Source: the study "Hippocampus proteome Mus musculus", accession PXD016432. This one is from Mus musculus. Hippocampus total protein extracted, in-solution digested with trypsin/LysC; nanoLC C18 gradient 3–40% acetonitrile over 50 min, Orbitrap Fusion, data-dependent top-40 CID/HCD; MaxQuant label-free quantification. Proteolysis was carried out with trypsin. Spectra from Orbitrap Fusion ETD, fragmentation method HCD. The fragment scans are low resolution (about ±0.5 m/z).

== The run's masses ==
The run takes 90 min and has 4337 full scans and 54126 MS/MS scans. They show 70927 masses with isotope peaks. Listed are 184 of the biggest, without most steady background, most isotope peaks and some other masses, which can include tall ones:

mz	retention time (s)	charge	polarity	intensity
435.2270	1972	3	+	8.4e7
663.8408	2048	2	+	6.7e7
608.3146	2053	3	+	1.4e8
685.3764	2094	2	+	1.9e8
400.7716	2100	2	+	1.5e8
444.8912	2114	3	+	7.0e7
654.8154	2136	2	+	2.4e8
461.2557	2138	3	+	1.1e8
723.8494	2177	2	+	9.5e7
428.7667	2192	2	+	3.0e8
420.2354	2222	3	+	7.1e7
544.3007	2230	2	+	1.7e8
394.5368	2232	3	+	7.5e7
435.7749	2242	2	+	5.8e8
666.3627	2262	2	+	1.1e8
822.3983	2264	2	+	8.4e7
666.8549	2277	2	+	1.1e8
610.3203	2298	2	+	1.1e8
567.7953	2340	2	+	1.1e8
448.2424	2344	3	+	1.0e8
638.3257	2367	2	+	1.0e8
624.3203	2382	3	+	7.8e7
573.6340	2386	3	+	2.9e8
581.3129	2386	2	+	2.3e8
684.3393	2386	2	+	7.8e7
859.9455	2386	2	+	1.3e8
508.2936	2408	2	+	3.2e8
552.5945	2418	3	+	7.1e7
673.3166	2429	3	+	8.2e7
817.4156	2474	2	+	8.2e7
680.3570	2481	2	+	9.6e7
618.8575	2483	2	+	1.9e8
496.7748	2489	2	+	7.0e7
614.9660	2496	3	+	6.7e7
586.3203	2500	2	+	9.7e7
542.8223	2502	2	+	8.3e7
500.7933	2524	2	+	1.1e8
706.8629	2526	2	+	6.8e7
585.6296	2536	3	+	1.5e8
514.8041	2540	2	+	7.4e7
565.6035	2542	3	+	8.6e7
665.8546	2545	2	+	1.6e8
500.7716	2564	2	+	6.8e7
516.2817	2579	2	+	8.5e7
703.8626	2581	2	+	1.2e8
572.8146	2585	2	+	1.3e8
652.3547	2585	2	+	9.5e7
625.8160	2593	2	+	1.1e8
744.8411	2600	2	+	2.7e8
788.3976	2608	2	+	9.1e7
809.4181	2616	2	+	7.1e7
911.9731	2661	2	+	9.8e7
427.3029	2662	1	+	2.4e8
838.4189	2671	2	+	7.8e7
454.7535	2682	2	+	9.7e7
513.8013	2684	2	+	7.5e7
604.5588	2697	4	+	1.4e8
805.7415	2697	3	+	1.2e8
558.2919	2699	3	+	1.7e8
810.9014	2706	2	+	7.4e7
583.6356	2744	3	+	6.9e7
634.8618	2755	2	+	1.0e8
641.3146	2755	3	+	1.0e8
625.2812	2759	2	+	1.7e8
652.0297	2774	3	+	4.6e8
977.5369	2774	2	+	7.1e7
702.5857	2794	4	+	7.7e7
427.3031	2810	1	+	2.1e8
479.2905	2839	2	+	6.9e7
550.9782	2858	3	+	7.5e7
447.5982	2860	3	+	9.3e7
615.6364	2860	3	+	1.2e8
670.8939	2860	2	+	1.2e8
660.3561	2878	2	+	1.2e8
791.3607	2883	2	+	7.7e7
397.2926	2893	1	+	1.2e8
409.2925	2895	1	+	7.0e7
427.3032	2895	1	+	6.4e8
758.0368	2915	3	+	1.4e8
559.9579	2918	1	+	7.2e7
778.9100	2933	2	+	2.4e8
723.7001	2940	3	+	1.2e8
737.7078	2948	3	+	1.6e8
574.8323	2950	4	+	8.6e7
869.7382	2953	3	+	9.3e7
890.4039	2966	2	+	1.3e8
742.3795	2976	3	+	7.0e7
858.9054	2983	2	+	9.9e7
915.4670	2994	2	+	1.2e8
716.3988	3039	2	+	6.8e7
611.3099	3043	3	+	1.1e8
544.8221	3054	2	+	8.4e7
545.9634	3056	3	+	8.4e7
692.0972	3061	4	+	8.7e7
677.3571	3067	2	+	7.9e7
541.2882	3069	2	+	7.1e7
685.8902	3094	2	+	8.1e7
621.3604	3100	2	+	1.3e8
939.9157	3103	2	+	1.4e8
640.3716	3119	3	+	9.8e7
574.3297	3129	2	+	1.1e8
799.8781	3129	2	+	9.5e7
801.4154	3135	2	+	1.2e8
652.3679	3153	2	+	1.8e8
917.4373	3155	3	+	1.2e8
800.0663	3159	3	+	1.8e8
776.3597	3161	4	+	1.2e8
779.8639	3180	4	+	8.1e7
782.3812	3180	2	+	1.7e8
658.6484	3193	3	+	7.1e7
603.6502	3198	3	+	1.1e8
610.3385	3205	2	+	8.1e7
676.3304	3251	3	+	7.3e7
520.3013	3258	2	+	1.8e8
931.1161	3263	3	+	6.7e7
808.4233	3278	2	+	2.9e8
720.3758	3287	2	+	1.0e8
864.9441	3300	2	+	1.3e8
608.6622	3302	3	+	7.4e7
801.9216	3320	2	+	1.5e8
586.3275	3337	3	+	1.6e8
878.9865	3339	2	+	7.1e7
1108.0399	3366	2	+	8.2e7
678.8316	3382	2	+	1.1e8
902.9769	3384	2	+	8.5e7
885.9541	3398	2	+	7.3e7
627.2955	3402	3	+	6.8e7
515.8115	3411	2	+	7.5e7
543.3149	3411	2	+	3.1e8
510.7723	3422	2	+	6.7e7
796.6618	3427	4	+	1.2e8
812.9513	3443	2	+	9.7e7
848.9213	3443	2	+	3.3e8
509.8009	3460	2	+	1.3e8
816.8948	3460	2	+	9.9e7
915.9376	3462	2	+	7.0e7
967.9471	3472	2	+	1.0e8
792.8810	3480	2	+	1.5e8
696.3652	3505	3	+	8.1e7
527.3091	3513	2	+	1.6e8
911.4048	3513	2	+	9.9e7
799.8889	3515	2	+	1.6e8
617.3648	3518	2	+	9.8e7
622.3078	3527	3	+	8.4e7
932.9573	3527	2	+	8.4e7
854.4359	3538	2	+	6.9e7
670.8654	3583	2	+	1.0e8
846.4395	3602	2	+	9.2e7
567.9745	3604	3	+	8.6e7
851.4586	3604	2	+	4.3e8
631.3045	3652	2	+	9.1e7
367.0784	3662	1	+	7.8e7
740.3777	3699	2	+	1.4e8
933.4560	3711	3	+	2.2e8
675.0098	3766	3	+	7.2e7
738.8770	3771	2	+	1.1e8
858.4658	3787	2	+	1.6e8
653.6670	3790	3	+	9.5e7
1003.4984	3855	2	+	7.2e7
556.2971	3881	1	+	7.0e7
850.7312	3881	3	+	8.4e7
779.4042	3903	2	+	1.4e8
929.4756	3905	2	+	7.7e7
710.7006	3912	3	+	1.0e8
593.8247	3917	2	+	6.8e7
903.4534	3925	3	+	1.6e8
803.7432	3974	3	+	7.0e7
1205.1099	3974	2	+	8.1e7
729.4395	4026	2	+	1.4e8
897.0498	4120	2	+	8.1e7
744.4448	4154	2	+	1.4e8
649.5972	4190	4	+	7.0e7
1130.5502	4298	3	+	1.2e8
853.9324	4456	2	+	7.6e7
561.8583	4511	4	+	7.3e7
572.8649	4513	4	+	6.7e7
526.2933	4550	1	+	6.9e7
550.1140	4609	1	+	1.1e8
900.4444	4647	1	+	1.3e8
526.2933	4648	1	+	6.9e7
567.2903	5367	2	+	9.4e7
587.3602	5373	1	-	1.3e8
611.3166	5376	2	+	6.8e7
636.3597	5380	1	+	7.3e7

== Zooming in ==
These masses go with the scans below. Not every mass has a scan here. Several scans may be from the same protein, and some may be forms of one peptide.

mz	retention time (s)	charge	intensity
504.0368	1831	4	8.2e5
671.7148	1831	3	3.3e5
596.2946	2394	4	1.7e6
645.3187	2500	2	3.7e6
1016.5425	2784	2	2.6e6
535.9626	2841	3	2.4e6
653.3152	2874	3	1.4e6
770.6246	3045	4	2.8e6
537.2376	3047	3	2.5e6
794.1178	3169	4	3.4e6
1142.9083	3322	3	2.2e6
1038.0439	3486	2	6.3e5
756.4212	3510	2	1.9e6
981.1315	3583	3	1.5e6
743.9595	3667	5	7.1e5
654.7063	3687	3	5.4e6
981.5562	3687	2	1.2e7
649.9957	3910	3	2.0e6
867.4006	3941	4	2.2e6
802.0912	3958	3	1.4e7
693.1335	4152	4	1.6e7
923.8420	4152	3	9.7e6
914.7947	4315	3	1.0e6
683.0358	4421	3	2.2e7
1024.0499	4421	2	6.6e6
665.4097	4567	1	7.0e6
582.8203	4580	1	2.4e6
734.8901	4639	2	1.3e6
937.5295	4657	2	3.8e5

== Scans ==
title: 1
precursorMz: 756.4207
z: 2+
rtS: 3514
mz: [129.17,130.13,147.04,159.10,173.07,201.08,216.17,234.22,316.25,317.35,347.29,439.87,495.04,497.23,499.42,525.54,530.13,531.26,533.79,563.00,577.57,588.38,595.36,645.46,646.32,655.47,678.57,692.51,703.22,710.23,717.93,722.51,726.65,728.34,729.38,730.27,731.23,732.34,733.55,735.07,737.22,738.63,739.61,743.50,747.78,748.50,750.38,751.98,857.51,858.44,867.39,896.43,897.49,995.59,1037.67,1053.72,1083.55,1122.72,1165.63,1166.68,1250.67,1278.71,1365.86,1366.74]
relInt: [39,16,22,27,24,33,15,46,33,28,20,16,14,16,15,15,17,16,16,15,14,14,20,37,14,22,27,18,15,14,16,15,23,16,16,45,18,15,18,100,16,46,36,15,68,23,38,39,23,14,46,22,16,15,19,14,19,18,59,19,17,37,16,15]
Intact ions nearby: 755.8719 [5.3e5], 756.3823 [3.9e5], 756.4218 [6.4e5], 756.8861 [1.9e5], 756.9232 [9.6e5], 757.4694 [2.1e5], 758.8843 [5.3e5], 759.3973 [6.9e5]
Labelled peaks: a1 at 129.17, y1 at 147.04, W immonium at 159.10, y2-H2O at 216.17, y2 at 234.22, y3 at 347.29, b4 at 499.42, y6 at 645.46, y6 iso1 at 646.32, b5 at 655.47, y12++ at 678.57, y7-NH3 at 743.50, precursor-H2O++ at 747.78, y8 at 857.51, y8 iso1 at 858.44, b7 at 867.39, y9-H2O at 995.59, b9 at 1037.67, b10 at 1165.63, b10 iso1 at 1166.68, b11 at 1278.71, b12 at 1365.86, b12 iso1 at 1366.74
Likeliest peptide: [Carbamyl]-LGWVRPDLGQLSK (0.75) / none of these (0.25)

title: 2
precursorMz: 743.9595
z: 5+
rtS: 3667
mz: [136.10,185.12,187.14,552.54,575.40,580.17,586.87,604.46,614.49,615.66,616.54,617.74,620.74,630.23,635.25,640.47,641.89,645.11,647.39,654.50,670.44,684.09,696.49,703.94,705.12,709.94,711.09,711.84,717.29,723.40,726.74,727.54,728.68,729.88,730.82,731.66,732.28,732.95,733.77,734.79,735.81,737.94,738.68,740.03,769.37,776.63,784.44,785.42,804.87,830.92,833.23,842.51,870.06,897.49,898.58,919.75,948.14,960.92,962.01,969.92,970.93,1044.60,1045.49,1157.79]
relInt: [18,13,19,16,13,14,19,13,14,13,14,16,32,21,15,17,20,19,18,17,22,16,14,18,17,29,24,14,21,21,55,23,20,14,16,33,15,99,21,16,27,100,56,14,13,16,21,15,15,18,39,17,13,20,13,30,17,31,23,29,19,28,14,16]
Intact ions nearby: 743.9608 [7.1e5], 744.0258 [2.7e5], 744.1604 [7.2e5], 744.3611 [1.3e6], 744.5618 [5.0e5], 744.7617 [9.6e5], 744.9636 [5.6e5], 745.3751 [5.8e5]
Labelled peaks: Y immonium at 136.10, b11++ at 654.50, y6 at 670.44, b6 at 696.49, b20+++ at 732.95, b13++ at 776.63, y7 at 784.44, y15++ or b14++ at 833.23, y8 at 897.49, y8 iso1 at 898.58, b16++ at 919.75, b17-H2O++ at 960.92, b17++ at 969.92, y9 at 1044.60, y9 iso1 at 1045.49, y10 at 1157.79
Likeliest peptide: VFSHPQDC[Carbamidomethyl]AQHLMNGDTLSGVYTIFLNGELSHK (0.99)

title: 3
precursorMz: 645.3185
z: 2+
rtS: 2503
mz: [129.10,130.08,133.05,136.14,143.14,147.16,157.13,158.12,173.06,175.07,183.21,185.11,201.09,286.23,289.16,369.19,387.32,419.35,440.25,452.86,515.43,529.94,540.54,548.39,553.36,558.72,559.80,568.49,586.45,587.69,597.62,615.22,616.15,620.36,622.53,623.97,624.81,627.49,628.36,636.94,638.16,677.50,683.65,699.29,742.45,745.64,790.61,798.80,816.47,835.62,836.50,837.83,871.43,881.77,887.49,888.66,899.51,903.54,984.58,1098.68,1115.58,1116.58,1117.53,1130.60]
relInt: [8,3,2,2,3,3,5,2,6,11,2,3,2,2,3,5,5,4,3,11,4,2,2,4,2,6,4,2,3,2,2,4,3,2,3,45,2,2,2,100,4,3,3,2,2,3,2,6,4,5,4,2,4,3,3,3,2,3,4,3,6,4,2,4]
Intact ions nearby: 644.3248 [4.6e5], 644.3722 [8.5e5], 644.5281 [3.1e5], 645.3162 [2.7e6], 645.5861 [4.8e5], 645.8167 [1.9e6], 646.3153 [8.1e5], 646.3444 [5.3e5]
Labelled peaks: b1 at 143.14, y1-H2O at 157.13, y1 at 175.07, y2-NH3 at 289.16, b3-NH3 at 369.19, y3 at 419.35, b4-NH3 at 440.25, y7++ at 452.86, y4 at 548.39, y5 at 677.50, b6 at 742.45, y6-NH3 at 816.47, b7 at 871.43, y7-NH3 at 887.49, b8 at 984.58, b9 at 1115.58, b9 iso1 at 1116.58, y9-NH3 at 1130.60
Likeliest peptide: [Carbamyl]-VNEAREELMR (0.85) / none of these (0.15)

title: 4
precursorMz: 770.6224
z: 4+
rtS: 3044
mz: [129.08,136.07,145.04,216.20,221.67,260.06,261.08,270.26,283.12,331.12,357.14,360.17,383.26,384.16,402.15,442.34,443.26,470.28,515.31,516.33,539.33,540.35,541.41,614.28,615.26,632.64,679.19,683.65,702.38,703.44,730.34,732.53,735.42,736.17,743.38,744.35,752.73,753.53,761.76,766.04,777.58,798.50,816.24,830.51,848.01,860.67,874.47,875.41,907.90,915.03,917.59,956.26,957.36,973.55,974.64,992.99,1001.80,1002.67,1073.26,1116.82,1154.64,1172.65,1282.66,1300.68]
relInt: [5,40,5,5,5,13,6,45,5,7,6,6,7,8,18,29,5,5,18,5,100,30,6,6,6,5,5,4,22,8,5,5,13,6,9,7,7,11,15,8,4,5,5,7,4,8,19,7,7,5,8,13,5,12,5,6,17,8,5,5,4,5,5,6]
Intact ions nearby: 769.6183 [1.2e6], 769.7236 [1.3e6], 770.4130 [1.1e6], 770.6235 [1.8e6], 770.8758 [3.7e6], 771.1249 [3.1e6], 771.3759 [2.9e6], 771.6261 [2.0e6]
Labelled peaks: none
Likeliest peptide: unidentified

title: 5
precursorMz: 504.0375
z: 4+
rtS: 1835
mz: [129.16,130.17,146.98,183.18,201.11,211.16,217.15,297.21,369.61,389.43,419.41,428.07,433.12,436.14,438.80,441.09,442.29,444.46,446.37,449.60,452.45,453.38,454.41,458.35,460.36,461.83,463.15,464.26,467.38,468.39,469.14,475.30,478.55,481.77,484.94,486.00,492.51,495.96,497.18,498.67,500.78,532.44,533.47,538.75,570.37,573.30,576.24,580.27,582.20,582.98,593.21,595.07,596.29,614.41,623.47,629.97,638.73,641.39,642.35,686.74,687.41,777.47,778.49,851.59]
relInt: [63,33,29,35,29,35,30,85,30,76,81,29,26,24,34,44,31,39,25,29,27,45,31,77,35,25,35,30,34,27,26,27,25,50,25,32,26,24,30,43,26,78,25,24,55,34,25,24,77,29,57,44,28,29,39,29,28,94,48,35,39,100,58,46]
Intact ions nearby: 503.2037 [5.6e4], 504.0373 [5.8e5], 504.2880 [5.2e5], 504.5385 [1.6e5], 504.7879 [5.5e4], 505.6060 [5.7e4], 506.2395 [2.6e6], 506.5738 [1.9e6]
Labelled peaks: y1-H2O or b3++ at 129.16, y10++ at 481.77, y11++ at 532.44, b6 at 570.37, y12++ at 582.20, y6 at 623.47, y13++ at 638.73, b7 at 641.39, b7 iso1 at 642.35, y8 at 777.47, y8 iso1 at 778.49, b9 at 851.59
Likeliest peptide: KAGLAEAPLVTGQPGPGHGKK (0.99)

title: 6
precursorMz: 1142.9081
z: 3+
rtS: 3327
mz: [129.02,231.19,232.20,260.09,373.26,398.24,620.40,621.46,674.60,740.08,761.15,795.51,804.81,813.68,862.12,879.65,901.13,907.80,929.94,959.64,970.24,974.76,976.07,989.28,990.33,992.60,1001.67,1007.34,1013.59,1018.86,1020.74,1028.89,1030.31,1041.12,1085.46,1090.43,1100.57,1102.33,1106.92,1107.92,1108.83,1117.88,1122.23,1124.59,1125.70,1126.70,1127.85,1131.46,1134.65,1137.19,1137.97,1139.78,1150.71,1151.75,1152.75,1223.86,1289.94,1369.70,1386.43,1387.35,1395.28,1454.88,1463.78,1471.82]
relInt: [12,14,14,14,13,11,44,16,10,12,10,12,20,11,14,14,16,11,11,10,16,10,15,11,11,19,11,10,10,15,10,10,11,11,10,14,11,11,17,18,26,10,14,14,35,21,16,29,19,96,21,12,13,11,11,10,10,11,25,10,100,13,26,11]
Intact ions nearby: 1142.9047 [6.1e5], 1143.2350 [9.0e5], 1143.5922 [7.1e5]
Labelled peaks: a2 at 232.20, b2 at 260.09, b3 at 373.26, b5-H2O at 620.40, b5-H2O iso1 at 621.46, b13++ at 740.08, y13++ at 862.12, b16-H2O++ at 901.13, b9 at 1007.34, b18++ at 1028.89, precursor-H2O+++ at 1137.19, y21++ at 1289.94, y23++ at 1395.28, y24++ at 1463.78, y11 at 1471.82
Likeliest peptide: C[Carbamidomethyl]VIKHPNGTQETILLNHTFN[Deamidated]ETQIEWFR (0.75) / C[Carbamidomethyl]VIKHPNGTQETILLNHTFNETQ[Deamidated]IEWFR (0.10) / none of these (0.15)

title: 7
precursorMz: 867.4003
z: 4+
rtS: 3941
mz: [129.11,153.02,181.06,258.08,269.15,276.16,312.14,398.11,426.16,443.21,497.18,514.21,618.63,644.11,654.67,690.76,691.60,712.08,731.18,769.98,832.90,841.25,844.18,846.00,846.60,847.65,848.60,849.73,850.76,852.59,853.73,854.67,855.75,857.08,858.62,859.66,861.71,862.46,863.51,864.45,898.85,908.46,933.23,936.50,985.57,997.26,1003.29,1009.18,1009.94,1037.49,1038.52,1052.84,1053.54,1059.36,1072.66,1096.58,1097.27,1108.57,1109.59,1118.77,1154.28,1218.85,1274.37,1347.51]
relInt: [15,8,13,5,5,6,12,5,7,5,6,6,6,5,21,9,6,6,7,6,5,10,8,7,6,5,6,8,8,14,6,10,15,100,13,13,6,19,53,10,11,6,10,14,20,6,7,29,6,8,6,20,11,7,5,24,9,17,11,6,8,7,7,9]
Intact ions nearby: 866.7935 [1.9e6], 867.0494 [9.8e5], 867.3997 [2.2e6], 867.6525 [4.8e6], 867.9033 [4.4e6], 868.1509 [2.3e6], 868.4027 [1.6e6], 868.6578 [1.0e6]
Labelled peaks: y1-H2O at 129.11, a1 at 153.02, b1 at 181.06, y2 at 276.16, b2 at 312.14, b3 at 443.21, b4 at 514.21, y11++ at 654.67, y12++ at 712.08, y20+++ at 769.98, y14++ at 832.90, y22+++ at 855.75, y23+++ at 898.85, y7 at 908.46, y16++ at 933.23, y24+++ at 936.50, y25+++ at 985.57, y17++ at 997.26, y26+++ at 1009.18, y8 at 1037.49, y8 iso1 at 1038.52, y27+++ or y18-H2O++ at 1052.84, y28+++ at 1096.58, y9 at 1108.57, y9 iso1 at 1109.59, y19++ at 1118.77, y20++ at 1154.28, y23++ at 1347.51
Likeliest peptide: [Carbamyl]-HMMAFIEQEANEKAEEIDAKAEEEFNIEK (0.85) / none of these (0.15)

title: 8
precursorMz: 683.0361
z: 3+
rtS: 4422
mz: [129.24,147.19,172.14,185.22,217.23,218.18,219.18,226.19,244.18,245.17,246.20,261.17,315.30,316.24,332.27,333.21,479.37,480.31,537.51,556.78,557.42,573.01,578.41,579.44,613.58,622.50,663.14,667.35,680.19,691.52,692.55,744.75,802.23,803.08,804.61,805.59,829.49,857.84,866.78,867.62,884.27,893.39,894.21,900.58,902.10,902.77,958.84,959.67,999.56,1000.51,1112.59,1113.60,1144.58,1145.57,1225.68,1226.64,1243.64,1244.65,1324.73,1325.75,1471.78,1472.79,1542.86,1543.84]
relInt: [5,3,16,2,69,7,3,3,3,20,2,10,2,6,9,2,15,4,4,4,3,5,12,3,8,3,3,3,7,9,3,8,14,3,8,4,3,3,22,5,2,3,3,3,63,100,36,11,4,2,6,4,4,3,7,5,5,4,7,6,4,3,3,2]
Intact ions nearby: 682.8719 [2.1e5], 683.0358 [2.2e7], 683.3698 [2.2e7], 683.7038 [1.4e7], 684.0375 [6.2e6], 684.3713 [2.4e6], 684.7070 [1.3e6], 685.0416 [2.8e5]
Labelled peaks: y1-H2O at 129.24, y1 at 147.19, a2 at 217.23, y2-NH3 at 244.18, b2 at 245.17, y2 at 261.17, y3-NH3 at 315.30, b3 at 316.24, y3 at 332.27, y4 at 479.37, y4 iso1 at 480.31, b9++ at 537.51, b10++ at 573.01, y5 at 578.41, y5 iso1 at 579.44, b11++ at 622.50, y12++ at 680.19, y6 at 691.52, y6 iso1 at 692.55, y13++ at 744.75, y14++ at 802.23, y7 at 804.61, y7 iso1 at 805.59, y15++ at 866.78, y16++ at 902.10, y17++ at 958.84, b10 at 1144.58, b10 iso1 at 1145.57, b11-H2O at 1225.68, b11 at 1243.64, b11 iso1 at 1244.65
Likeliest peptide: MLAEDELRDAVLLVFANK (0.99)

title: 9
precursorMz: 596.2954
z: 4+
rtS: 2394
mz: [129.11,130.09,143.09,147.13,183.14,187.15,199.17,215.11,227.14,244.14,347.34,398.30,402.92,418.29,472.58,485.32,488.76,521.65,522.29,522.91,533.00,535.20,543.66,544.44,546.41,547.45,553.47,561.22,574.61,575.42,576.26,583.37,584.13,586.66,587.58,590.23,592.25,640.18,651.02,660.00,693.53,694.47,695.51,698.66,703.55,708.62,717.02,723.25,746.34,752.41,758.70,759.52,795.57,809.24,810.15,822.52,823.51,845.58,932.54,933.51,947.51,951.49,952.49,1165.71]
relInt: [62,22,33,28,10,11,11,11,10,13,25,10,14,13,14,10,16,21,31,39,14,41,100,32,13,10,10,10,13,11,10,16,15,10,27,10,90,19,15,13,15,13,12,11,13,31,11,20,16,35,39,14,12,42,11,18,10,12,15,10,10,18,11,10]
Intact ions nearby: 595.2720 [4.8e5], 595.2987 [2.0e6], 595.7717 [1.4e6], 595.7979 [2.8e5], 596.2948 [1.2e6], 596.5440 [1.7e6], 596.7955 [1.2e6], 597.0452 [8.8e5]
Labelled peaks: b8++ at 398.30, y4 at 485.32, y14++ at 583.37, b17++ at 723.25, y7 at 752.41, y14 at 1165.71
Likeliest peptide: MSEHAAAPGPGPNGGGGGGAAPVRGPR (0.45) / AVEDEQM[Oxidation]TVNPPEKVDPELPK via the M+1 peak (0.25) / none of these (0.30)

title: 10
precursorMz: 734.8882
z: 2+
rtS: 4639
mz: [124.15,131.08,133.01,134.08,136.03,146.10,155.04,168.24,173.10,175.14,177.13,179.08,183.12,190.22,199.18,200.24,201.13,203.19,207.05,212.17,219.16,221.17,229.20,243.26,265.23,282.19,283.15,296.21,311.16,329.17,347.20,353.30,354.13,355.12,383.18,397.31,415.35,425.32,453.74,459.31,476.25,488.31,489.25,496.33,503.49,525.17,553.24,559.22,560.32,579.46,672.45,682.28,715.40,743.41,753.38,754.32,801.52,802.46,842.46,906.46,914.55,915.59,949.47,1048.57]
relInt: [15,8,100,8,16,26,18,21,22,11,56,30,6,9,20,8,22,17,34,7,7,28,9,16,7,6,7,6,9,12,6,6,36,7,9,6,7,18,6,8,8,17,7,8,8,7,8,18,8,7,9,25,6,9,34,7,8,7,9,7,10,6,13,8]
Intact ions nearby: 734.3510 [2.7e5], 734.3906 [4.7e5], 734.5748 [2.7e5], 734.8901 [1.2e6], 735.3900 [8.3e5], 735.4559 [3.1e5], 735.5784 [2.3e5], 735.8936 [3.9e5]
Labelled peaks: Y immonium at 136.03, a1 at 179.08, y2 at 203.19, b1 at 207.05, b2 at 354.13, b2 iso1 at 355.12, a3 at 397.31, b3 at 425.32, a4 at 525.17, b4 at 553.24, b5 at 682.28, b6 at 753.38, b6 iso1 at 754.32, b8-H2O at 949.47, b9-H2O at 1048.57
Likeliest peptide: [Carbamyl]-YFAQEALTVLSLA (0.90)

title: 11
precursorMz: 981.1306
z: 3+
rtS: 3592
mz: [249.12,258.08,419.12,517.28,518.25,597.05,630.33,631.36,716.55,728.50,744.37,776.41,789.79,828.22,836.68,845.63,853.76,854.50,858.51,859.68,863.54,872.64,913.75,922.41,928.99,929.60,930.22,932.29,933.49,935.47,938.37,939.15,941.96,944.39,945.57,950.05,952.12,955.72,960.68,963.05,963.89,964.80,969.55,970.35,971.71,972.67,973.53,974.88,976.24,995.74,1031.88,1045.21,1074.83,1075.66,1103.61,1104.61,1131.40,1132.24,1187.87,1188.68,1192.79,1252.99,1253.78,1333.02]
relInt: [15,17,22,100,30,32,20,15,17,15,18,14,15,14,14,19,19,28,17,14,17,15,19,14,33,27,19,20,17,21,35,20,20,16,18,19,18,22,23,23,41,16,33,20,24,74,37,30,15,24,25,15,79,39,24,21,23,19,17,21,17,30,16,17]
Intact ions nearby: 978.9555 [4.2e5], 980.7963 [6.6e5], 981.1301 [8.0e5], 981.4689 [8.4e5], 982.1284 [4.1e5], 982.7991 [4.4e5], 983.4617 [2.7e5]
Labelled peaks: a2 at 249.12, b3-H2O at 419.12, y4 at 517.28, y4 iso1 at 518.25, y5 at 630.33, y7-NH3 or b14-H2O++ at 854.50, y14++ at 858.51, b14++ at 863.54, y15++ or y23+++ at 938.37, y8 at 972.67, y8 iso1 at 973.53, y17++ at 1031.88, y18++ at 1074.83, y9 at 1103.61, y9 iso1 at 1104.61, y20++ at 1188.68, y21++ at 1252.99
Likeliest peptide: EFC[Carbamidomethyl]ENLSADC[Carbamidomethyl]REN[Deamidated]VIMTQILPC[Carbamidomethyl]IK (0.30) / EFC[Carbamidomethyl]ENLSADC[Carbamidomethyl]RENVIMTQILPC[Carbamidomethyl]IK via the M+1 peak (0.25) / EFC[Carbamidomethyl]ENLSADC[Carbamidomethyl]RENVIMTQ[Deamidated]ILPC[Carbamidomethyl]IK (0.25) / none of these (0.20)

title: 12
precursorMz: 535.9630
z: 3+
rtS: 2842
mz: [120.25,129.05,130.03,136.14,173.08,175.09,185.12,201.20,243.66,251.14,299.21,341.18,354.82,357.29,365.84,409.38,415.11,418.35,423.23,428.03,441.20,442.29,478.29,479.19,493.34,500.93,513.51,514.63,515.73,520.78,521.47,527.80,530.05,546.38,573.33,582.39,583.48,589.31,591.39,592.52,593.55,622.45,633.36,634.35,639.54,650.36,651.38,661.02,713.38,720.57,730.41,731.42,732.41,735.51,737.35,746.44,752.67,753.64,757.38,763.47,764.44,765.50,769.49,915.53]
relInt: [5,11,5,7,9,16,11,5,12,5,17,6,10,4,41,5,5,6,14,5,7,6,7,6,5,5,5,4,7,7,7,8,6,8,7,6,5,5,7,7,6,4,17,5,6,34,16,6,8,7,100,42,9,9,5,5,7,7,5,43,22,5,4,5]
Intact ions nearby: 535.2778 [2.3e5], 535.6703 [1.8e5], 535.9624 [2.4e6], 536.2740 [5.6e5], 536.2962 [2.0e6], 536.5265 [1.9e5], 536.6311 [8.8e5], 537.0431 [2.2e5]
Labelled peaks: b1 at 173.08, y1 at 175.09, y6++ at 365.84, y3 at 418.35, b3 at 423.23, y4 at 546.38, y10++ at 592.52, y5 at 633.36, y5 iso1 at 634.35, b5 at 650.36, b5 iso1 at 651.38, y11++ at 661.02, y6 at 730.41, y6 iso1 at 731.42, b6-NH3 at 746.44, b6 at 763.47, b6 iso1 at 764.44
Likeliest peptide: [Carbamyl]-ELHINLIPSKQDR (0.85) / none of these (0.15)

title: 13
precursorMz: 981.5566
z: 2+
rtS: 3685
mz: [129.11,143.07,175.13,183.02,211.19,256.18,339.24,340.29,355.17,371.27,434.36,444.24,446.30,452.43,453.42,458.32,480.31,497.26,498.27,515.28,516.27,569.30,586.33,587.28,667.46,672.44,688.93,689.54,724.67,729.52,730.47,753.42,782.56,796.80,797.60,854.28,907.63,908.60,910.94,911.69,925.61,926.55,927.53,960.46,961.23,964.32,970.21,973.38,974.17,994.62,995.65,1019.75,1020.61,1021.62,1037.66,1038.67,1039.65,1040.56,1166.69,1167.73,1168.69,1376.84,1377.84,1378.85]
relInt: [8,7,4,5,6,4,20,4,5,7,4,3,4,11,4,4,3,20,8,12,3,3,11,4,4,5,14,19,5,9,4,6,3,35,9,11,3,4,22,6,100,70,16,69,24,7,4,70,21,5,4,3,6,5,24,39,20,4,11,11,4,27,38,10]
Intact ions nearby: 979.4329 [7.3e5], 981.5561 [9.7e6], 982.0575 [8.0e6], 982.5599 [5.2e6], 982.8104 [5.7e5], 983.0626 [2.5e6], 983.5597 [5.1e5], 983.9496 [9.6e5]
Labelled peaks: y1 at 175.13, b3 at 339.24, a4 at 458.32, y4-H2O at 497.26, y4-H2O iso1 at 498.27, y4 at 515.28, y4 iso1 at 516.27, y6 at 729.52, y6 iso1 at 730.47, y8-H2O at 907.63, y8 at 925.61, y8 iso1 at 926.55, b10-H2O at 1019.75, b10-NH3 at 1020.61, b10-NH3 iso1 at 1021.62, b10 at 1037.66
Likeliest peptide: QPLFSPGPRGPVLTPSRR (0.90)

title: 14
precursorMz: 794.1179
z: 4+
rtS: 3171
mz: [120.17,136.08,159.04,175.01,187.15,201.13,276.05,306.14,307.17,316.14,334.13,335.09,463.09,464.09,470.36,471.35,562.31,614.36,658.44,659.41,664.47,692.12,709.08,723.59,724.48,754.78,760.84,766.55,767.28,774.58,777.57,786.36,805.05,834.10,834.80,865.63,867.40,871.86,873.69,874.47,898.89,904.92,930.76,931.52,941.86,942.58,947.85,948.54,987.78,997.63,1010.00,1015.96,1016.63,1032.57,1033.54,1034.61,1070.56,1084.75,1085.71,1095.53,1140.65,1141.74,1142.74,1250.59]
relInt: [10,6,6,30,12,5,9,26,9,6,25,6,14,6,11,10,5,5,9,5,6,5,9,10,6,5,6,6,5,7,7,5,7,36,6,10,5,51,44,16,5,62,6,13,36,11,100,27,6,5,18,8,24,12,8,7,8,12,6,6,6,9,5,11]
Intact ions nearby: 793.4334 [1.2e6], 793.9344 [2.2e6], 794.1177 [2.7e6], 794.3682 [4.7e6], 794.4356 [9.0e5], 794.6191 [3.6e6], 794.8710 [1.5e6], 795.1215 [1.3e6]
Labelled peaks: F immonium at 120.17, Y immonium at 136.08, W immonium at 159.04, y1 at 175.01, a2 at 306.14, b2-H2O at 316.14, b2 at 334.13, b3 at 463.09, b3 iso1 at 464.09, b4 at 562.31, y5 at 658.44, y19+++ at 723.59, y13++ at 774.58, y23+++ at 871.86, y15++ at 873.69, y24+++ at 904.92, y16++ at 930.76, y25+++ at 947.85, y18++ at 1015.96, y9 at 1032.57, y9 iso1 at 1033.54, y19++ at 1084.75
Likeliest peptide: FWEVISDEHGIDPTGTYH[Carbamidomethyl]GDSDLQLER (0.60) / FWEVISDEHGIDPTGTYHGDSD[Carbamidomethyl]LQLER (0.05) / FWEVISDEHGIDPTGTYHGD[Carbamidomethyl]SDLQLER (0.05) / none of these (0.30)

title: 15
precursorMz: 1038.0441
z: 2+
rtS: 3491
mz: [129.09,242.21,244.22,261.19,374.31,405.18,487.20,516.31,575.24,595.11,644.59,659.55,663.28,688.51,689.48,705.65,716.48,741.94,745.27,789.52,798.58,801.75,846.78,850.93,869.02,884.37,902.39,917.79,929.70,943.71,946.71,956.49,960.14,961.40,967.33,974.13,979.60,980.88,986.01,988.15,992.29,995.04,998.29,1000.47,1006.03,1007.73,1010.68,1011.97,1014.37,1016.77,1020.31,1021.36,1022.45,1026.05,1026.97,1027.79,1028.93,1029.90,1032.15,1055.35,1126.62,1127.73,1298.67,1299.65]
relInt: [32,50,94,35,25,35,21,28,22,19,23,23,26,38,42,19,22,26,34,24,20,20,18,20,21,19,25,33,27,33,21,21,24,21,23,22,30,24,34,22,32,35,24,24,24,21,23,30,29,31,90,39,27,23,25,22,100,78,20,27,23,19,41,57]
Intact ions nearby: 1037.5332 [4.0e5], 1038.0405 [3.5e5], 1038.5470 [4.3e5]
Labelled peaks: y1-H2O at 129.09, b2 at 242.21, y2 at 244.22, b3 at 405.18, b5-H2O at 575.24, b6-H2O at 688.51, y13++ at 741.94, y16++ at 917.79, precursor-H2O++ at 1028.93, y11 at 1298.67
Likeliest peptide: [Carbamyl]-VVYSTLAGEQYHEVLVPK (0.40) / none of these (0.60)

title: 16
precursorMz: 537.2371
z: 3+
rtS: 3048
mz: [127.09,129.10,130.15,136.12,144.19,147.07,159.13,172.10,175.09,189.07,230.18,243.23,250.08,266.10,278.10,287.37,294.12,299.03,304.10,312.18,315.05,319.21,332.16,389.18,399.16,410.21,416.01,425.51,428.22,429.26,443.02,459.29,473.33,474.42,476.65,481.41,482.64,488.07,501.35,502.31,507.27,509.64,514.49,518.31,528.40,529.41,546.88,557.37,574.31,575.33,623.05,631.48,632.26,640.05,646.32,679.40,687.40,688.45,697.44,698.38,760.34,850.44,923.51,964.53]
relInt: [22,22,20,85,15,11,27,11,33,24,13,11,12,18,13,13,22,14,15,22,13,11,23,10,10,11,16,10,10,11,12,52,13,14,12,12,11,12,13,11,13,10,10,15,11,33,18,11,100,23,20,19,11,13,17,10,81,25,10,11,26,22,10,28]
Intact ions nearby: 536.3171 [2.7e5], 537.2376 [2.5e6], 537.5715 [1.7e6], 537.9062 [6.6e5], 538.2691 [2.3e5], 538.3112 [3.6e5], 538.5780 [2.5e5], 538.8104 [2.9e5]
Labelled peaks: Y immonium at 136.12, a1 at 144.19, W immonium at 159.13, b1 at 172.10, y1 at 175.09, y3++ or y5+++ at 230.18, a2 at 304.10, y2 at 312.18, b2 at 332.16, y3 at 459.29, b3 at 518.31, y8++ at 546.88, y4 at 574.31, y4 iso1 at 575.33, y9++ at 640.05, b4 at 646.32, y5 at 687.40, y5 iso1 at 688.45, b5 at 760.34, y6 at 850.44, y7 at 964.53
Likeliest peptide: [Carbamidomethyl]-NC[Carbamidomethyl]WQNYLDFHR (0.90)

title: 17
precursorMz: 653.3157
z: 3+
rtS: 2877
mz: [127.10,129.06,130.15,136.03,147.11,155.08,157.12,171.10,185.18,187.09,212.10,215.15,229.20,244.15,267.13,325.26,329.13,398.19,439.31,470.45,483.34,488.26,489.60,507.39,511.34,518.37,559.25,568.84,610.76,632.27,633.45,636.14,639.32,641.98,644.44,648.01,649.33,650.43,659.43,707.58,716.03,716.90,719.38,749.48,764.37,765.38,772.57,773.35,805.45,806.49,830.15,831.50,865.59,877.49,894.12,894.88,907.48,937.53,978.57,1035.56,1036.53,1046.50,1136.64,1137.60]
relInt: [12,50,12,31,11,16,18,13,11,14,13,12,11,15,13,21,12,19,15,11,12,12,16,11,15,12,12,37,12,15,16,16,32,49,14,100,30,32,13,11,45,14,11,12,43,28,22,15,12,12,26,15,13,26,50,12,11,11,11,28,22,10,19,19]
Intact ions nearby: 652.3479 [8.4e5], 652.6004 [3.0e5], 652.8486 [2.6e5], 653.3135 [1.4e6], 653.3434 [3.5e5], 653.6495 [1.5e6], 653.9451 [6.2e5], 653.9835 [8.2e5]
Labelled peaks: y1-H2O at 129.06, Y immonium at 136.03, y1 at 147.11, b2-NH3 at 212.10, b2 at 229.20, y4++ at 325.26, b4-NH3 at 398.19, y6++ at 439.31, b5-NH3 at 511.34, y8++ at 518.37, y9++ at 568.84, y4 at 649.33, y10++ at 650.43, b6 at 659.43, y11++ at 716.03, y5 at 764.37, y5 iso1 at 765.38, y12++ at 772.57, y13++ at 830.15, y14++ at 865.59, y6 at 877.49, y15++ at 894.12, y7 at 978.57, y8 at 1035.56, y8 iso1 at 1036.53, y9 at 1136.64
Likeliest peptide: [Carbamyl]-KGADIMYTGTLDC[Carbamidomethyl]WRK (0.75) / K[Carbamyl]GADIMYTGTLDC[Carbamidomethyl]WRK (0.10) / none of these (0.15)

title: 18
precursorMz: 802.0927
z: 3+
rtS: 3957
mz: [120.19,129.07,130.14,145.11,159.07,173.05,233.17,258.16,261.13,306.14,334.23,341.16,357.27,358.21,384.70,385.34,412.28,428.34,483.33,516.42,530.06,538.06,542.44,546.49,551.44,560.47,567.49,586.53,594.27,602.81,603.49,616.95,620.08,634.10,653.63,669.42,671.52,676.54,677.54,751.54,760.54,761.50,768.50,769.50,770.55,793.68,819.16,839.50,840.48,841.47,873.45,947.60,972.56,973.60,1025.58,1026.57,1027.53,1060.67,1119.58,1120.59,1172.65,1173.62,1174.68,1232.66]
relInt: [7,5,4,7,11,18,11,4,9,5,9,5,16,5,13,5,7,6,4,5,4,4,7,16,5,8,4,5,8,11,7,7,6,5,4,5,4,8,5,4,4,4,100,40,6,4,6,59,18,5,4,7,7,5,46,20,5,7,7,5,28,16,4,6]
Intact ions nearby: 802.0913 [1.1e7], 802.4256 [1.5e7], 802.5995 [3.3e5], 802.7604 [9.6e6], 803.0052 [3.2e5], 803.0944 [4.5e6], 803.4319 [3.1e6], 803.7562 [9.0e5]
Labelled peaks: F immonium at 120.19, a1 at 145.11, W immonium at 159.07, b1 at 173.05, y3 at 357.27, y3 iso1 at 358.21, y7++ at 384.70, y4 at 428.34, b4 at 516.42, y5 at 542.44, b13+++ at 546.49, b9++ at 560.47, b10++ at 616.95, y6 at 671.52, y7 at 768.50, y7 iso1 at 769.50, b13++ at 819.16, y8 at 839.50, y8 iso1 at 840.48, b7 at 873.45, b8 at 972.56, b8 iso1 at 973.60, y9 at 1025.58, y9 iso1 at 1026.57, b9 at 1119.58, y10 at 1172.65, y10 iso1 at 1173.62, b10 at 1232.66
Likeliest peptide: [Carbamyl]-ESKKEDLVFIFWAPENAPLK (0.75) / none of these (0.25)

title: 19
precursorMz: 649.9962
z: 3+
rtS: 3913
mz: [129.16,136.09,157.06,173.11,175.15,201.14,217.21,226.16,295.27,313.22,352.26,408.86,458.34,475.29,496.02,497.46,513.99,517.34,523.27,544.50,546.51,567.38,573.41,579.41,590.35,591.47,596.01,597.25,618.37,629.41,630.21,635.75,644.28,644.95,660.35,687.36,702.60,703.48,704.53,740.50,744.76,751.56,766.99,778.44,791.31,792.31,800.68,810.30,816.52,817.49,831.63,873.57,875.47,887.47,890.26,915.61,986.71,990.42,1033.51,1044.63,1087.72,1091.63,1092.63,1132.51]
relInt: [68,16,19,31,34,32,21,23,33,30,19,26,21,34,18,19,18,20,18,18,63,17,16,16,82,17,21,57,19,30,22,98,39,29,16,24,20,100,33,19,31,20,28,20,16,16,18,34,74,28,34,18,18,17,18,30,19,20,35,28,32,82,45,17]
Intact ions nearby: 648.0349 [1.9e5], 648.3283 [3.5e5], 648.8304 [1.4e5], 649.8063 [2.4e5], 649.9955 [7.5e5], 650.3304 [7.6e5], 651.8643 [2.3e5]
Labelled peaks: y1-H2O at 157.06, y1 at 175.15, y6++ at 352.26, y7++ at 408.86, y8++ or y4-NH3 at 458.34, y4 at 475.29, y9-H2O++ at 513.99, b8++ at 517.34, y9++ at 523.27, y10++ at 579.41, y5 at 590.35, y5 iso1 at 591.47, precursor-H2O+++ at 644.28, y11++ at 644.95, b5 at 660.35, y12++ at 702.60, y6 at 703.48, y6 iso1 at 704.53, y13++ at 766.99, b6 at 791.31, y7 at 816.52, y7 iso1 at 817.49, y14++ at 831.63, b15++ or b7-NH3 at 887.47, y8 at 915.61, b8 at 1033.51, y9 at 1044.63, b9 at 1132.51
Likeliest peptide: [Carbamyl]-DKEEDMLEVLLDATKR (0.75) / DK[Carbamyl]EEDMLEVLLDATKR (0.10) / none of these (0.15)

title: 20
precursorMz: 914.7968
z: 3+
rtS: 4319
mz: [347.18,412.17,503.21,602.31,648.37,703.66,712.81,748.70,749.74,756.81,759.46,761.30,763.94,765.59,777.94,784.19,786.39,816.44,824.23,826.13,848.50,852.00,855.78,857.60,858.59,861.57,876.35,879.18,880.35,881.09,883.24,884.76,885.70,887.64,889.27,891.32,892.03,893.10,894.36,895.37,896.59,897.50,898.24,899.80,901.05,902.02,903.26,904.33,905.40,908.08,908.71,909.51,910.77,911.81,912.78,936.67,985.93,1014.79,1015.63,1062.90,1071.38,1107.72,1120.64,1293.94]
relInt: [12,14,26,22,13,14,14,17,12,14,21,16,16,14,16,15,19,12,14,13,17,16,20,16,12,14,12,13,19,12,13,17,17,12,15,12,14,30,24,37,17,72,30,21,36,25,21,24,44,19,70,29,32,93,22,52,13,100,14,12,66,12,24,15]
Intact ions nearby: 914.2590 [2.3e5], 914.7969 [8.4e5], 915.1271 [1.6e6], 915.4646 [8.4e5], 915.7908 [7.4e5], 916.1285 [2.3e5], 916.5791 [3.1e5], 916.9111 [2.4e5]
Labelled peaks: b4 at 503.21, b5 at 602.31, y6 at 786.39, y7 at 857.60, y15++ at 893.10, precursor-H2O+++ at 908.71, y16++ at 936.67, y17++ at 985.93, y18++ at 1014.79, y19++ at 1071.38, y9 at 1107.72, y20++ at 1120.64, y23++ at 1293.94
Likeliest peptide: [Carbamyl]-LGC[Carbamidomethyl]EVLGVSVDSQFTHLAWINTPR (0.30) / none of these (0.70)

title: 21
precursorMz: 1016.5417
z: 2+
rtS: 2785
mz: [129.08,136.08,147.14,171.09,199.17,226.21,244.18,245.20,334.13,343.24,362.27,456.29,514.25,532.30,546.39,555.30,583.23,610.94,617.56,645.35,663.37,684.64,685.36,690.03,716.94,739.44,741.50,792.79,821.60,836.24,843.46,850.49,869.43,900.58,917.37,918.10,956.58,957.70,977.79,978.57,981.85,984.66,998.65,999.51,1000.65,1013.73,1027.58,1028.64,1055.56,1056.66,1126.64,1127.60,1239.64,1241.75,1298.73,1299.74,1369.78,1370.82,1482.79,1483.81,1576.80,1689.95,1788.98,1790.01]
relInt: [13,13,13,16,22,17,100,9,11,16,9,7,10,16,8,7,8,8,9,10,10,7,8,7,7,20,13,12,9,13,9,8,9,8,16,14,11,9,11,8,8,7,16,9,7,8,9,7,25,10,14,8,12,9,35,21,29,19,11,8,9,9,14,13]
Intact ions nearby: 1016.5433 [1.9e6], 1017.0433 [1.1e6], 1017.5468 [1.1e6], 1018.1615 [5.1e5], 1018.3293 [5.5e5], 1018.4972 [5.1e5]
Labelled peaks: y1-H2O at 129.08, Y immonium at 136.08, y1 at 147.14, a2 at 171.09, b2 at 199.17, y2-H2O at 226.21, y2 at 244.18, a3 at 334.13, y3 at 343.24, b3 at 362.27, y4 at 456.29, b5-H2O at 532.30, y5 at 555.30, b6-H2O at 645.35, b6 at 663.37, y6 at 684.64, y12++ at 685.36, b13++ at 739.44, y14++ at 792.79, y7 at 821.60, y15++ at 836.24, y8 at 984.66, y10 at 1241.75, y11 at 1298.73, y11 iso1 at 1299.74, y12 at 1369.78, y12 iso1 at 1370.82, y13 at 1482.79, y13 iso1 at 1483.81, b14 at 1576.80, b15 at 1689.95, b16 at 1788.98, b16 iso1 at 1790.01
Likeliest peptide: VVYSTLAGEQYHEVLVPK (0.99)

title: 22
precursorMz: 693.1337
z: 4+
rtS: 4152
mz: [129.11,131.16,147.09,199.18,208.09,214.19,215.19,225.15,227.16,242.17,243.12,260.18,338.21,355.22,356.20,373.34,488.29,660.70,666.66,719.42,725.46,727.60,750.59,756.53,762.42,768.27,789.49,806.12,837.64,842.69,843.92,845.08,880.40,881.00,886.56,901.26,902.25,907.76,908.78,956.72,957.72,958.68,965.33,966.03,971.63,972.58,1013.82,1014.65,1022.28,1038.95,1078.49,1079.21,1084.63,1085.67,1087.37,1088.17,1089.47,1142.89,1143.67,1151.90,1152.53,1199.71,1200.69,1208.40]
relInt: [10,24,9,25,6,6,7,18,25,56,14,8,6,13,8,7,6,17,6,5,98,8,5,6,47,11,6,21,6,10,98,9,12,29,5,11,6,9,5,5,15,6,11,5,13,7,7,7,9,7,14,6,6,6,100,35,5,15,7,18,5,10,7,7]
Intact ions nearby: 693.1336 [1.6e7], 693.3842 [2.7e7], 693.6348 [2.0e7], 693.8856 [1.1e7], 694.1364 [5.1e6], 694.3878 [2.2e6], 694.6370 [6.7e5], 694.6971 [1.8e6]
Labelled peaks: y1-H2O at 129.11, y1 at 147.09, a2 at 214.19, b2-NH3 at 225.15, b2 at 242.17, y2 at 260.18, b3-NH3 at 338.21, b3 at 355.22, y3 at 373.34, y18+++ at 725.46, y6 at 727.60, y13++ at 750.59, b19+++ at 762.42, y19+++ at 768.27, y20+++ at 806.12, y7 at 842.69, y15++ at 907.76, y16++ at 965.33, y8 at 971.63, y8 iso1 at 972.58, b17++ at 1022.28, y18++ at 1087.37, b19++ or y19-H2O++ at 1142.89, y19++ at 1151.90, y10 at 1199.71, y10 iso1 at 1200.69, y20++ at 1208.40
Likeliest peptide: LQLLEPFDKWDGKDLEDLQILIK (0.99)

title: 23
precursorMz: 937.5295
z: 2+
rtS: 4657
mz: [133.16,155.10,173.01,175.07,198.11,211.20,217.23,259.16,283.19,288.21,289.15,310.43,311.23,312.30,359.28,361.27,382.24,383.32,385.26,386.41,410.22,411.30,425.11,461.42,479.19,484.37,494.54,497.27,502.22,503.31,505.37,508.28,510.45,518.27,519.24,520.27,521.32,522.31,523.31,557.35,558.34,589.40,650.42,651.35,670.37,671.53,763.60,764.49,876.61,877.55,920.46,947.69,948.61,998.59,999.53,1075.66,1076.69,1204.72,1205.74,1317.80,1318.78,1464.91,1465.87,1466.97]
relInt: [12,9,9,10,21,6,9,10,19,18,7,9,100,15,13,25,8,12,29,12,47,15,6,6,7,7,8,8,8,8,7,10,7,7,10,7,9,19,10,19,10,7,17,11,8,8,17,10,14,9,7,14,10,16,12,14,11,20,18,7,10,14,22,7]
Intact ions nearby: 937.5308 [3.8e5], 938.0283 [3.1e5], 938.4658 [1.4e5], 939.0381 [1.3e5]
Labelled peaks: y1 at 175.07, b2 at 198.11, a3 at 283.19, y2 at 288.21, b3 at 311.23, y3 at 359.28, a4 at 382.24, b4 at 410.22, b4 iso1 at 411.30, y4-NH3 at 505.37, y4 at 522.31, b5 at 557.35, y5 at 650.42, b6 at 670.37, y6 at 763.60, y6 iso1 at 764.49, y7 at 876.61, y7 iso1 at 877.55, y8 at 947.69, y8 iso1 at 948.61, b9 at 998.59, b9 iso1 at 999.53, y9 at 1075.66, y9 iso1 at 1076.69, y10 at 1204.72, y10 iso1 at 1205.74, y11 at 1317.80, y12 at 1464.91
Likeliest peptide: [Carbamyl]-GPLVFLEQALIQYALR (0.90)

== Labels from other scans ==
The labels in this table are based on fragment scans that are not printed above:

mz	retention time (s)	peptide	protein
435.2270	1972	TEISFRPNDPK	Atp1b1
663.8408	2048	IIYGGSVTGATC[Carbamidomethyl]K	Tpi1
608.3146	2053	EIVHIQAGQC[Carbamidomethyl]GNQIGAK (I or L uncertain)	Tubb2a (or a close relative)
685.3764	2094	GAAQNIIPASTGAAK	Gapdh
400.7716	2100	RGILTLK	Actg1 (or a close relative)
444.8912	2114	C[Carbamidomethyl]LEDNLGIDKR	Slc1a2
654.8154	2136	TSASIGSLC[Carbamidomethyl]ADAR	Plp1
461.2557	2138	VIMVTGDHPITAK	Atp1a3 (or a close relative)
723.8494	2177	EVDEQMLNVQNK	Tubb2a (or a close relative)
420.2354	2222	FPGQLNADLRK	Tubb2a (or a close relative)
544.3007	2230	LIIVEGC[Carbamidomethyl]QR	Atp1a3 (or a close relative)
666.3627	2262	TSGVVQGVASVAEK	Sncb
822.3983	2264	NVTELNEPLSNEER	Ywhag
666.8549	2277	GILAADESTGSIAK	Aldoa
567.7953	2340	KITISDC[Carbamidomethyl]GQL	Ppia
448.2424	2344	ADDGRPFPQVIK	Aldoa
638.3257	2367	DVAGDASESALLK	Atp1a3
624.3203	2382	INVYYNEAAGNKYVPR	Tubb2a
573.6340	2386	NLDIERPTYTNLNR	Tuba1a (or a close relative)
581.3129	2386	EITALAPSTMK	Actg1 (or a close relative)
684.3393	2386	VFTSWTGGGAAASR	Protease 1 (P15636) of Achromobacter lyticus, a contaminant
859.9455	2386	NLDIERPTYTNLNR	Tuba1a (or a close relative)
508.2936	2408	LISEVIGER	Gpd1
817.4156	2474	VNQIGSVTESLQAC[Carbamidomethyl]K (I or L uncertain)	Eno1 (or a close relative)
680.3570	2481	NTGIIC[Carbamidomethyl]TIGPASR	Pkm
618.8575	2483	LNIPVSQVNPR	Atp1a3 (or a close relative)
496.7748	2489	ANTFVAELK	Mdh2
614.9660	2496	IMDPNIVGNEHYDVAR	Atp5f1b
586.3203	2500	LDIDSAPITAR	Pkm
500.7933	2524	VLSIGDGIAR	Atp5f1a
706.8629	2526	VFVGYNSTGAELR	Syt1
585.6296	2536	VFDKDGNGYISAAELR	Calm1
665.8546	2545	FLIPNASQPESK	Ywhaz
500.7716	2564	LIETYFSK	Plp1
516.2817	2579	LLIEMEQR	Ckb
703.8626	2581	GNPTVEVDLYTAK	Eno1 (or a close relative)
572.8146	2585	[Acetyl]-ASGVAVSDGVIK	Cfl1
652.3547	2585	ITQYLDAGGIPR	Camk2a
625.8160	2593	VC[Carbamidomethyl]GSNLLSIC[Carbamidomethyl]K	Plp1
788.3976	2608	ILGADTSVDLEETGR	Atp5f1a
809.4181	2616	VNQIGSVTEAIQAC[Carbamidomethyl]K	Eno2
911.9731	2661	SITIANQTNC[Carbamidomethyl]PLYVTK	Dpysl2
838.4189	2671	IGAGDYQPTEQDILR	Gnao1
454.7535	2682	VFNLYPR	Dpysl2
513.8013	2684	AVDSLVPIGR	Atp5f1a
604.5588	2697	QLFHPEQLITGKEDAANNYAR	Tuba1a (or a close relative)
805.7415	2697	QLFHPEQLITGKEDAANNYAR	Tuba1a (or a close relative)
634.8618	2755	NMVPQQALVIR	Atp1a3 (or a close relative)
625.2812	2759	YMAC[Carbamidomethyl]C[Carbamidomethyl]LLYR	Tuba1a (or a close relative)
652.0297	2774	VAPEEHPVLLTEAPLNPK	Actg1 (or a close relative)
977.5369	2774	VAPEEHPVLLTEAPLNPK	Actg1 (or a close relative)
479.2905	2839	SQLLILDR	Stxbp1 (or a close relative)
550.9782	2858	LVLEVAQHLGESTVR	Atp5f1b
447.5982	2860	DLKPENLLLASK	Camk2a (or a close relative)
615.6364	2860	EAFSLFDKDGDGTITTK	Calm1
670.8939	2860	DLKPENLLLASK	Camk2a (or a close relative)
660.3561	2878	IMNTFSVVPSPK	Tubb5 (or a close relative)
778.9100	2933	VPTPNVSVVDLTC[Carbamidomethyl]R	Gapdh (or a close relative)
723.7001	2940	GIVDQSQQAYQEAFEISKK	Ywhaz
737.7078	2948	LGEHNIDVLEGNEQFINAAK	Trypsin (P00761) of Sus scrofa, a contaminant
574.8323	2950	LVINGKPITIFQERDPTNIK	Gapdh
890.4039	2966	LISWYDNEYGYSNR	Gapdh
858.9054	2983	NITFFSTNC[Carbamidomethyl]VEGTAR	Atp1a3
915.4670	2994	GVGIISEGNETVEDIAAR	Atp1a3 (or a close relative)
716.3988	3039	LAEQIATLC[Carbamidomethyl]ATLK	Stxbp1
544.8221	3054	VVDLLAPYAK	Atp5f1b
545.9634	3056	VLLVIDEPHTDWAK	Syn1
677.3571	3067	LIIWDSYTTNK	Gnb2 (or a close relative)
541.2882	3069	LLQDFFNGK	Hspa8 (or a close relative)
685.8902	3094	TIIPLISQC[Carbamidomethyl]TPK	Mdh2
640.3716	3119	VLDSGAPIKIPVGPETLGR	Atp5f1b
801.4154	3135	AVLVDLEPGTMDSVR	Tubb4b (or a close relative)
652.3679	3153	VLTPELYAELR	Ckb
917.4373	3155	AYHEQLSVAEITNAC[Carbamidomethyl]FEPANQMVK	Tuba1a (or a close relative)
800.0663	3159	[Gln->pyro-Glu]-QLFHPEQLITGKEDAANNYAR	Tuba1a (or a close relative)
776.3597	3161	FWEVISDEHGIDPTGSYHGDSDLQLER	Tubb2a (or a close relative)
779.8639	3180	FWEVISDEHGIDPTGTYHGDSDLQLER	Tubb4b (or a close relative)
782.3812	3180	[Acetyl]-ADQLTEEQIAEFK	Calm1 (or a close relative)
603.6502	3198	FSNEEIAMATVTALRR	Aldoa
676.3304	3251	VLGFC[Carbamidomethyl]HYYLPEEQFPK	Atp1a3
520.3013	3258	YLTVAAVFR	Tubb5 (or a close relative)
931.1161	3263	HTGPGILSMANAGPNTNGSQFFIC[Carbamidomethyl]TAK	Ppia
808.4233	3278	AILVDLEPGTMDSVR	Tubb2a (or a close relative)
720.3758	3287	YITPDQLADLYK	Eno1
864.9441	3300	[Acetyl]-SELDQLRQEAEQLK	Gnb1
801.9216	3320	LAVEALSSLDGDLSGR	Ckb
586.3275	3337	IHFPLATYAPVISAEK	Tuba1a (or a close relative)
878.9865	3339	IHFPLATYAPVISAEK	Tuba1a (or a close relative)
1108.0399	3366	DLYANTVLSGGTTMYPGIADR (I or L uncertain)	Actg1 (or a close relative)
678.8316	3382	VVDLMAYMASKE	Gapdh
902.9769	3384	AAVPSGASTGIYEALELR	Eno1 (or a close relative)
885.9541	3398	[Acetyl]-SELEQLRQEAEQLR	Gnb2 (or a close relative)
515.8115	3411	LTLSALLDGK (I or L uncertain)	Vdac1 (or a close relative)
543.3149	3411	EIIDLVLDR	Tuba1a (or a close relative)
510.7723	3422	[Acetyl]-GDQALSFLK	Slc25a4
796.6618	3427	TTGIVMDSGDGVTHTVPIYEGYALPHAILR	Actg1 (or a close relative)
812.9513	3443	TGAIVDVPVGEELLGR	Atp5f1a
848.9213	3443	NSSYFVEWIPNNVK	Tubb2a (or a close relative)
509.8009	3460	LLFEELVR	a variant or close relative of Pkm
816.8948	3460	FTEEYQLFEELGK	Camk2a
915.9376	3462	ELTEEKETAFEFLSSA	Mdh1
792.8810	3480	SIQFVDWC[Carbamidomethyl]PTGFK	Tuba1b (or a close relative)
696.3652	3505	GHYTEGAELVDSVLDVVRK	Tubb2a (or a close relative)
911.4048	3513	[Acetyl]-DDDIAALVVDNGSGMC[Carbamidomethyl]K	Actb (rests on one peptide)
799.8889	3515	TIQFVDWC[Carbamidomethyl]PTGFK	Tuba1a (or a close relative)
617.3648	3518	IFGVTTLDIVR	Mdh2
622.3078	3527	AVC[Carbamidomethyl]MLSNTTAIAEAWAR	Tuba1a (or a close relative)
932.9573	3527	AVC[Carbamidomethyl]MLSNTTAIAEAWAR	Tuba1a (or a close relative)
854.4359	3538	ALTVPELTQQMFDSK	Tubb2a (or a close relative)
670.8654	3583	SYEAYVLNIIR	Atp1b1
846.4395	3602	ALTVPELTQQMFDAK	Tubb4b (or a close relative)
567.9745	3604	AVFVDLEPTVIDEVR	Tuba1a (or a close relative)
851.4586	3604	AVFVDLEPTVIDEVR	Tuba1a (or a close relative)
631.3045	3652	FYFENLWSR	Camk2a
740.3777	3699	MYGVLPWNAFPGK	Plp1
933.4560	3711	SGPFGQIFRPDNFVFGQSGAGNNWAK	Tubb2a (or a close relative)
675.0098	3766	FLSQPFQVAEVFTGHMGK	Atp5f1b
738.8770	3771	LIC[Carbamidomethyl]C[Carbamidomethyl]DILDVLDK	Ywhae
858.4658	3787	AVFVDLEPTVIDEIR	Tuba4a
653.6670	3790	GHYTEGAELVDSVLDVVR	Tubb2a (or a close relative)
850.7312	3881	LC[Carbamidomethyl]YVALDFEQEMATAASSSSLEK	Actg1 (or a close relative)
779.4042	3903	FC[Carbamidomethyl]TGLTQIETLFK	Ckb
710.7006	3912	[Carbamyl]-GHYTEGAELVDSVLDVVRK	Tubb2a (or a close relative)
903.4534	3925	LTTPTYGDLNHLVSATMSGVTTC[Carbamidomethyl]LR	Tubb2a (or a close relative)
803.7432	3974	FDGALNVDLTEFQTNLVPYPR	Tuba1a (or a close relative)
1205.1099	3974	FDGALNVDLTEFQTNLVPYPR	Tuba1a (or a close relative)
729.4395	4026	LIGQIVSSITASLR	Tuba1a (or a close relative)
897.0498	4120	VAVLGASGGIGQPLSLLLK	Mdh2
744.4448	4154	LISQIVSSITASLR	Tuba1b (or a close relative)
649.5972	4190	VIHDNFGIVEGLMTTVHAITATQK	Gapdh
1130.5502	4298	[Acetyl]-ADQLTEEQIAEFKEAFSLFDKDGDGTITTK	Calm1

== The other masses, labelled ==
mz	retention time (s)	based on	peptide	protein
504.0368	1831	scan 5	KAGLAEAPLVTGQPGPGHGKK	Pip5k1c
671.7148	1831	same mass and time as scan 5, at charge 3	KAGLAEAPLVTGQPGPGHGKK	Pip5k1c
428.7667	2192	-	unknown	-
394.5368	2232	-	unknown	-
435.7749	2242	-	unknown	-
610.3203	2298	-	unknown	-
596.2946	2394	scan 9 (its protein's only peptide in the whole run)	MSEHAAAPGPGPNGGGGGGAAPVRGPR (only a guess)	Tmem259, if the peptide is right (rests on one peptide)
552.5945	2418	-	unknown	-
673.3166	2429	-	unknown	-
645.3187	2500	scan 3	[Carbamyl]-VNEAREELMR	Arf1 (or a close relative)
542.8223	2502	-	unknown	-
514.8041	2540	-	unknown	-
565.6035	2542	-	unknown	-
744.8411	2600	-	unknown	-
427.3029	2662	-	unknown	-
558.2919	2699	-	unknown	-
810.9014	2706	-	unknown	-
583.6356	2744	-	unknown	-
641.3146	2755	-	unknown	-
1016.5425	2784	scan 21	VVYSTLAGEQYHEVLVPK	Tnr
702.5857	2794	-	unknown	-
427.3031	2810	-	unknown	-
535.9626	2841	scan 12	[Carbamyl]-ELHINLIPSKQDR	Hsp90aa1
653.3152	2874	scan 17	[Carbamyl]-KGADIMYTGTLDC[Carbamidomethyl]WRK (site uncertain)	Slc25a4
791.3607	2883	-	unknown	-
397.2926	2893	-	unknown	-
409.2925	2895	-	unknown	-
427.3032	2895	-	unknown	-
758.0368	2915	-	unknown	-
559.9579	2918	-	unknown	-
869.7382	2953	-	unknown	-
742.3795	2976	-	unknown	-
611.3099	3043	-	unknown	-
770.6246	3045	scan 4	unknown	-
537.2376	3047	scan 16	[Carbamidomethyl]-NC[Carbamidomethyl]WQNYLDFHR	Cox6b1
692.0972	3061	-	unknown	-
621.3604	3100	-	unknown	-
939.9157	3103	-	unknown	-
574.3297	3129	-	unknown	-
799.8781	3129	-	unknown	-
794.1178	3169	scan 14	FWEVISDEHGIDPTGTYH[Carbamidomethyl]GDSDLQLER (uncertain)	Tubb4b (or a close relative), if the peptide is right
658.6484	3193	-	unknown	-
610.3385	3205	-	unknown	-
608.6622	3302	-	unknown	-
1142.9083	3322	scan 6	C[Carbamidomethyl]VIKHPNGTQETILLNHTFN[Deamidated]ETQIEWFR (site uncertain)	Aco2
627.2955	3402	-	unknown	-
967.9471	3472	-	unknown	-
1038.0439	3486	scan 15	[Carbamyl]-VVYSTLAGEQYHEVLVPK (only a guess)	Tnr, if the peptide is right
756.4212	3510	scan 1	[Carbamyl]-LGWVRPDLGQLSK (uncertain)	Ndufa8, if the peptide is right
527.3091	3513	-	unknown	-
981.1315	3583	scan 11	EFC[Carbamidomethyl]ENLSADC[Carbamidomethyl]REN[Deamidated]VIMTQILPC[Carbamidomethyl]IK (only a guess)	Ppp2r1a, if the peptide is right
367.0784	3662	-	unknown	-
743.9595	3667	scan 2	VFSHPQDC[Carbamidomethyl]AQHLMNGDTLSGVYTIFLNGELSHK	Tnr
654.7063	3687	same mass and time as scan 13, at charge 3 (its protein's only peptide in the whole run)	QPLFSPGPRGPVLTPSRR	Fam110a (rests on one peptide)
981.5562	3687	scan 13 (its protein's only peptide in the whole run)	QPLFSPGPRGPVLTPSRR	Fam110a (rests on one peptide)
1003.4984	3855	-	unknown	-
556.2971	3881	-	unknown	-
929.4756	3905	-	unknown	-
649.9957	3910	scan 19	[Carbamyl]-DKEEDMLEVLLDATKR (site uncertain)	Tnr
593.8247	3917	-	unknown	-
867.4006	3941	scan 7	[Carbamyl]-HMMAFIEQEANEKAEEIDAKAEEEFNIEK	Atp6v1e1 (or a close relative)
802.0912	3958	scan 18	[Carbamyl]-ESKKEDLVFIFWAPENAPLK (uncertain)	Cfl1, if the peptide is right
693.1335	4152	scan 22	LQLLEPFDKWDGKDLEDLQILIK	Aco2
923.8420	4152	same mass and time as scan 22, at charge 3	LQLLEPFDKWDGKDLEDLQILIK	Aco2
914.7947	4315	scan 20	[Carbamyl]-LGC[Carbamidomethyl]EVLGVSVDSQFTHLAWINTPR (only a guess)	Prdx2, if the peptide is right
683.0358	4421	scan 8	MLAEDELRDAVLLVFANK	Arf1 (or a close relative)
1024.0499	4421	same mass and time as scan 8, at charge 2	MLAEDELRDAVLLVFANK	Arf1 (or a close relative)
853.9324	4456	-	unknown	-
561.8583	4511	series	probably a PEG-type polymer or detergent, in a series 44.026 Da apart in neutral mass	-
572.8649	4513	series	probably a PEG-type polymer or detergent, in a series 44.026 Da apart in neutral mass	-
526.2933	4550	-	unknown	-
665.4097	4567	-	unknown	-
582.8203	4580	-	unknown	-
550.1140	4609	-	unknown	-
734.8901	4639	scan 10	[Carbamyl]-YFAQEALTVLSLA	Ppp2r1a
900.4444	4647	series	probably a PEG-type polymer or detergent, in a series 44.026 Da apart in neutral mass	-
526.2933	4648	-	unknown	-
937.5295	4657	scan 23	[Carbamyl]-GPLVFLEQALIQYALR	Sars1
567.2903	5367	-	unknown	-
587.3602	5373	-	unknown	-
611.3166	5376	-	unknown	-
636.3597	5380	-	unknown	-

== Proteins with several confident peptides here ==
- Scans 2, 19 and 21: 3 peptides of Tenascin-R (Tnr, Q8BYI9). These scans cover residues 626-643, 812-827 and 1131-1163 of its 1358 residues. Scan 15 may belong here too.
- Scans 3 and 8: 2 peptides of ADP-ribosylation factor 1 (Arf1, P84078). These scans cover residues 100-127 of its 181 residues. Each could also come from a close relative.
- Scans 6 and 22: 2 peptides of Aconitate hydratase, mitochondrial (Aco2, Q99KI0). These scans cover residues 565-587 and 740-767 of its 780 residues.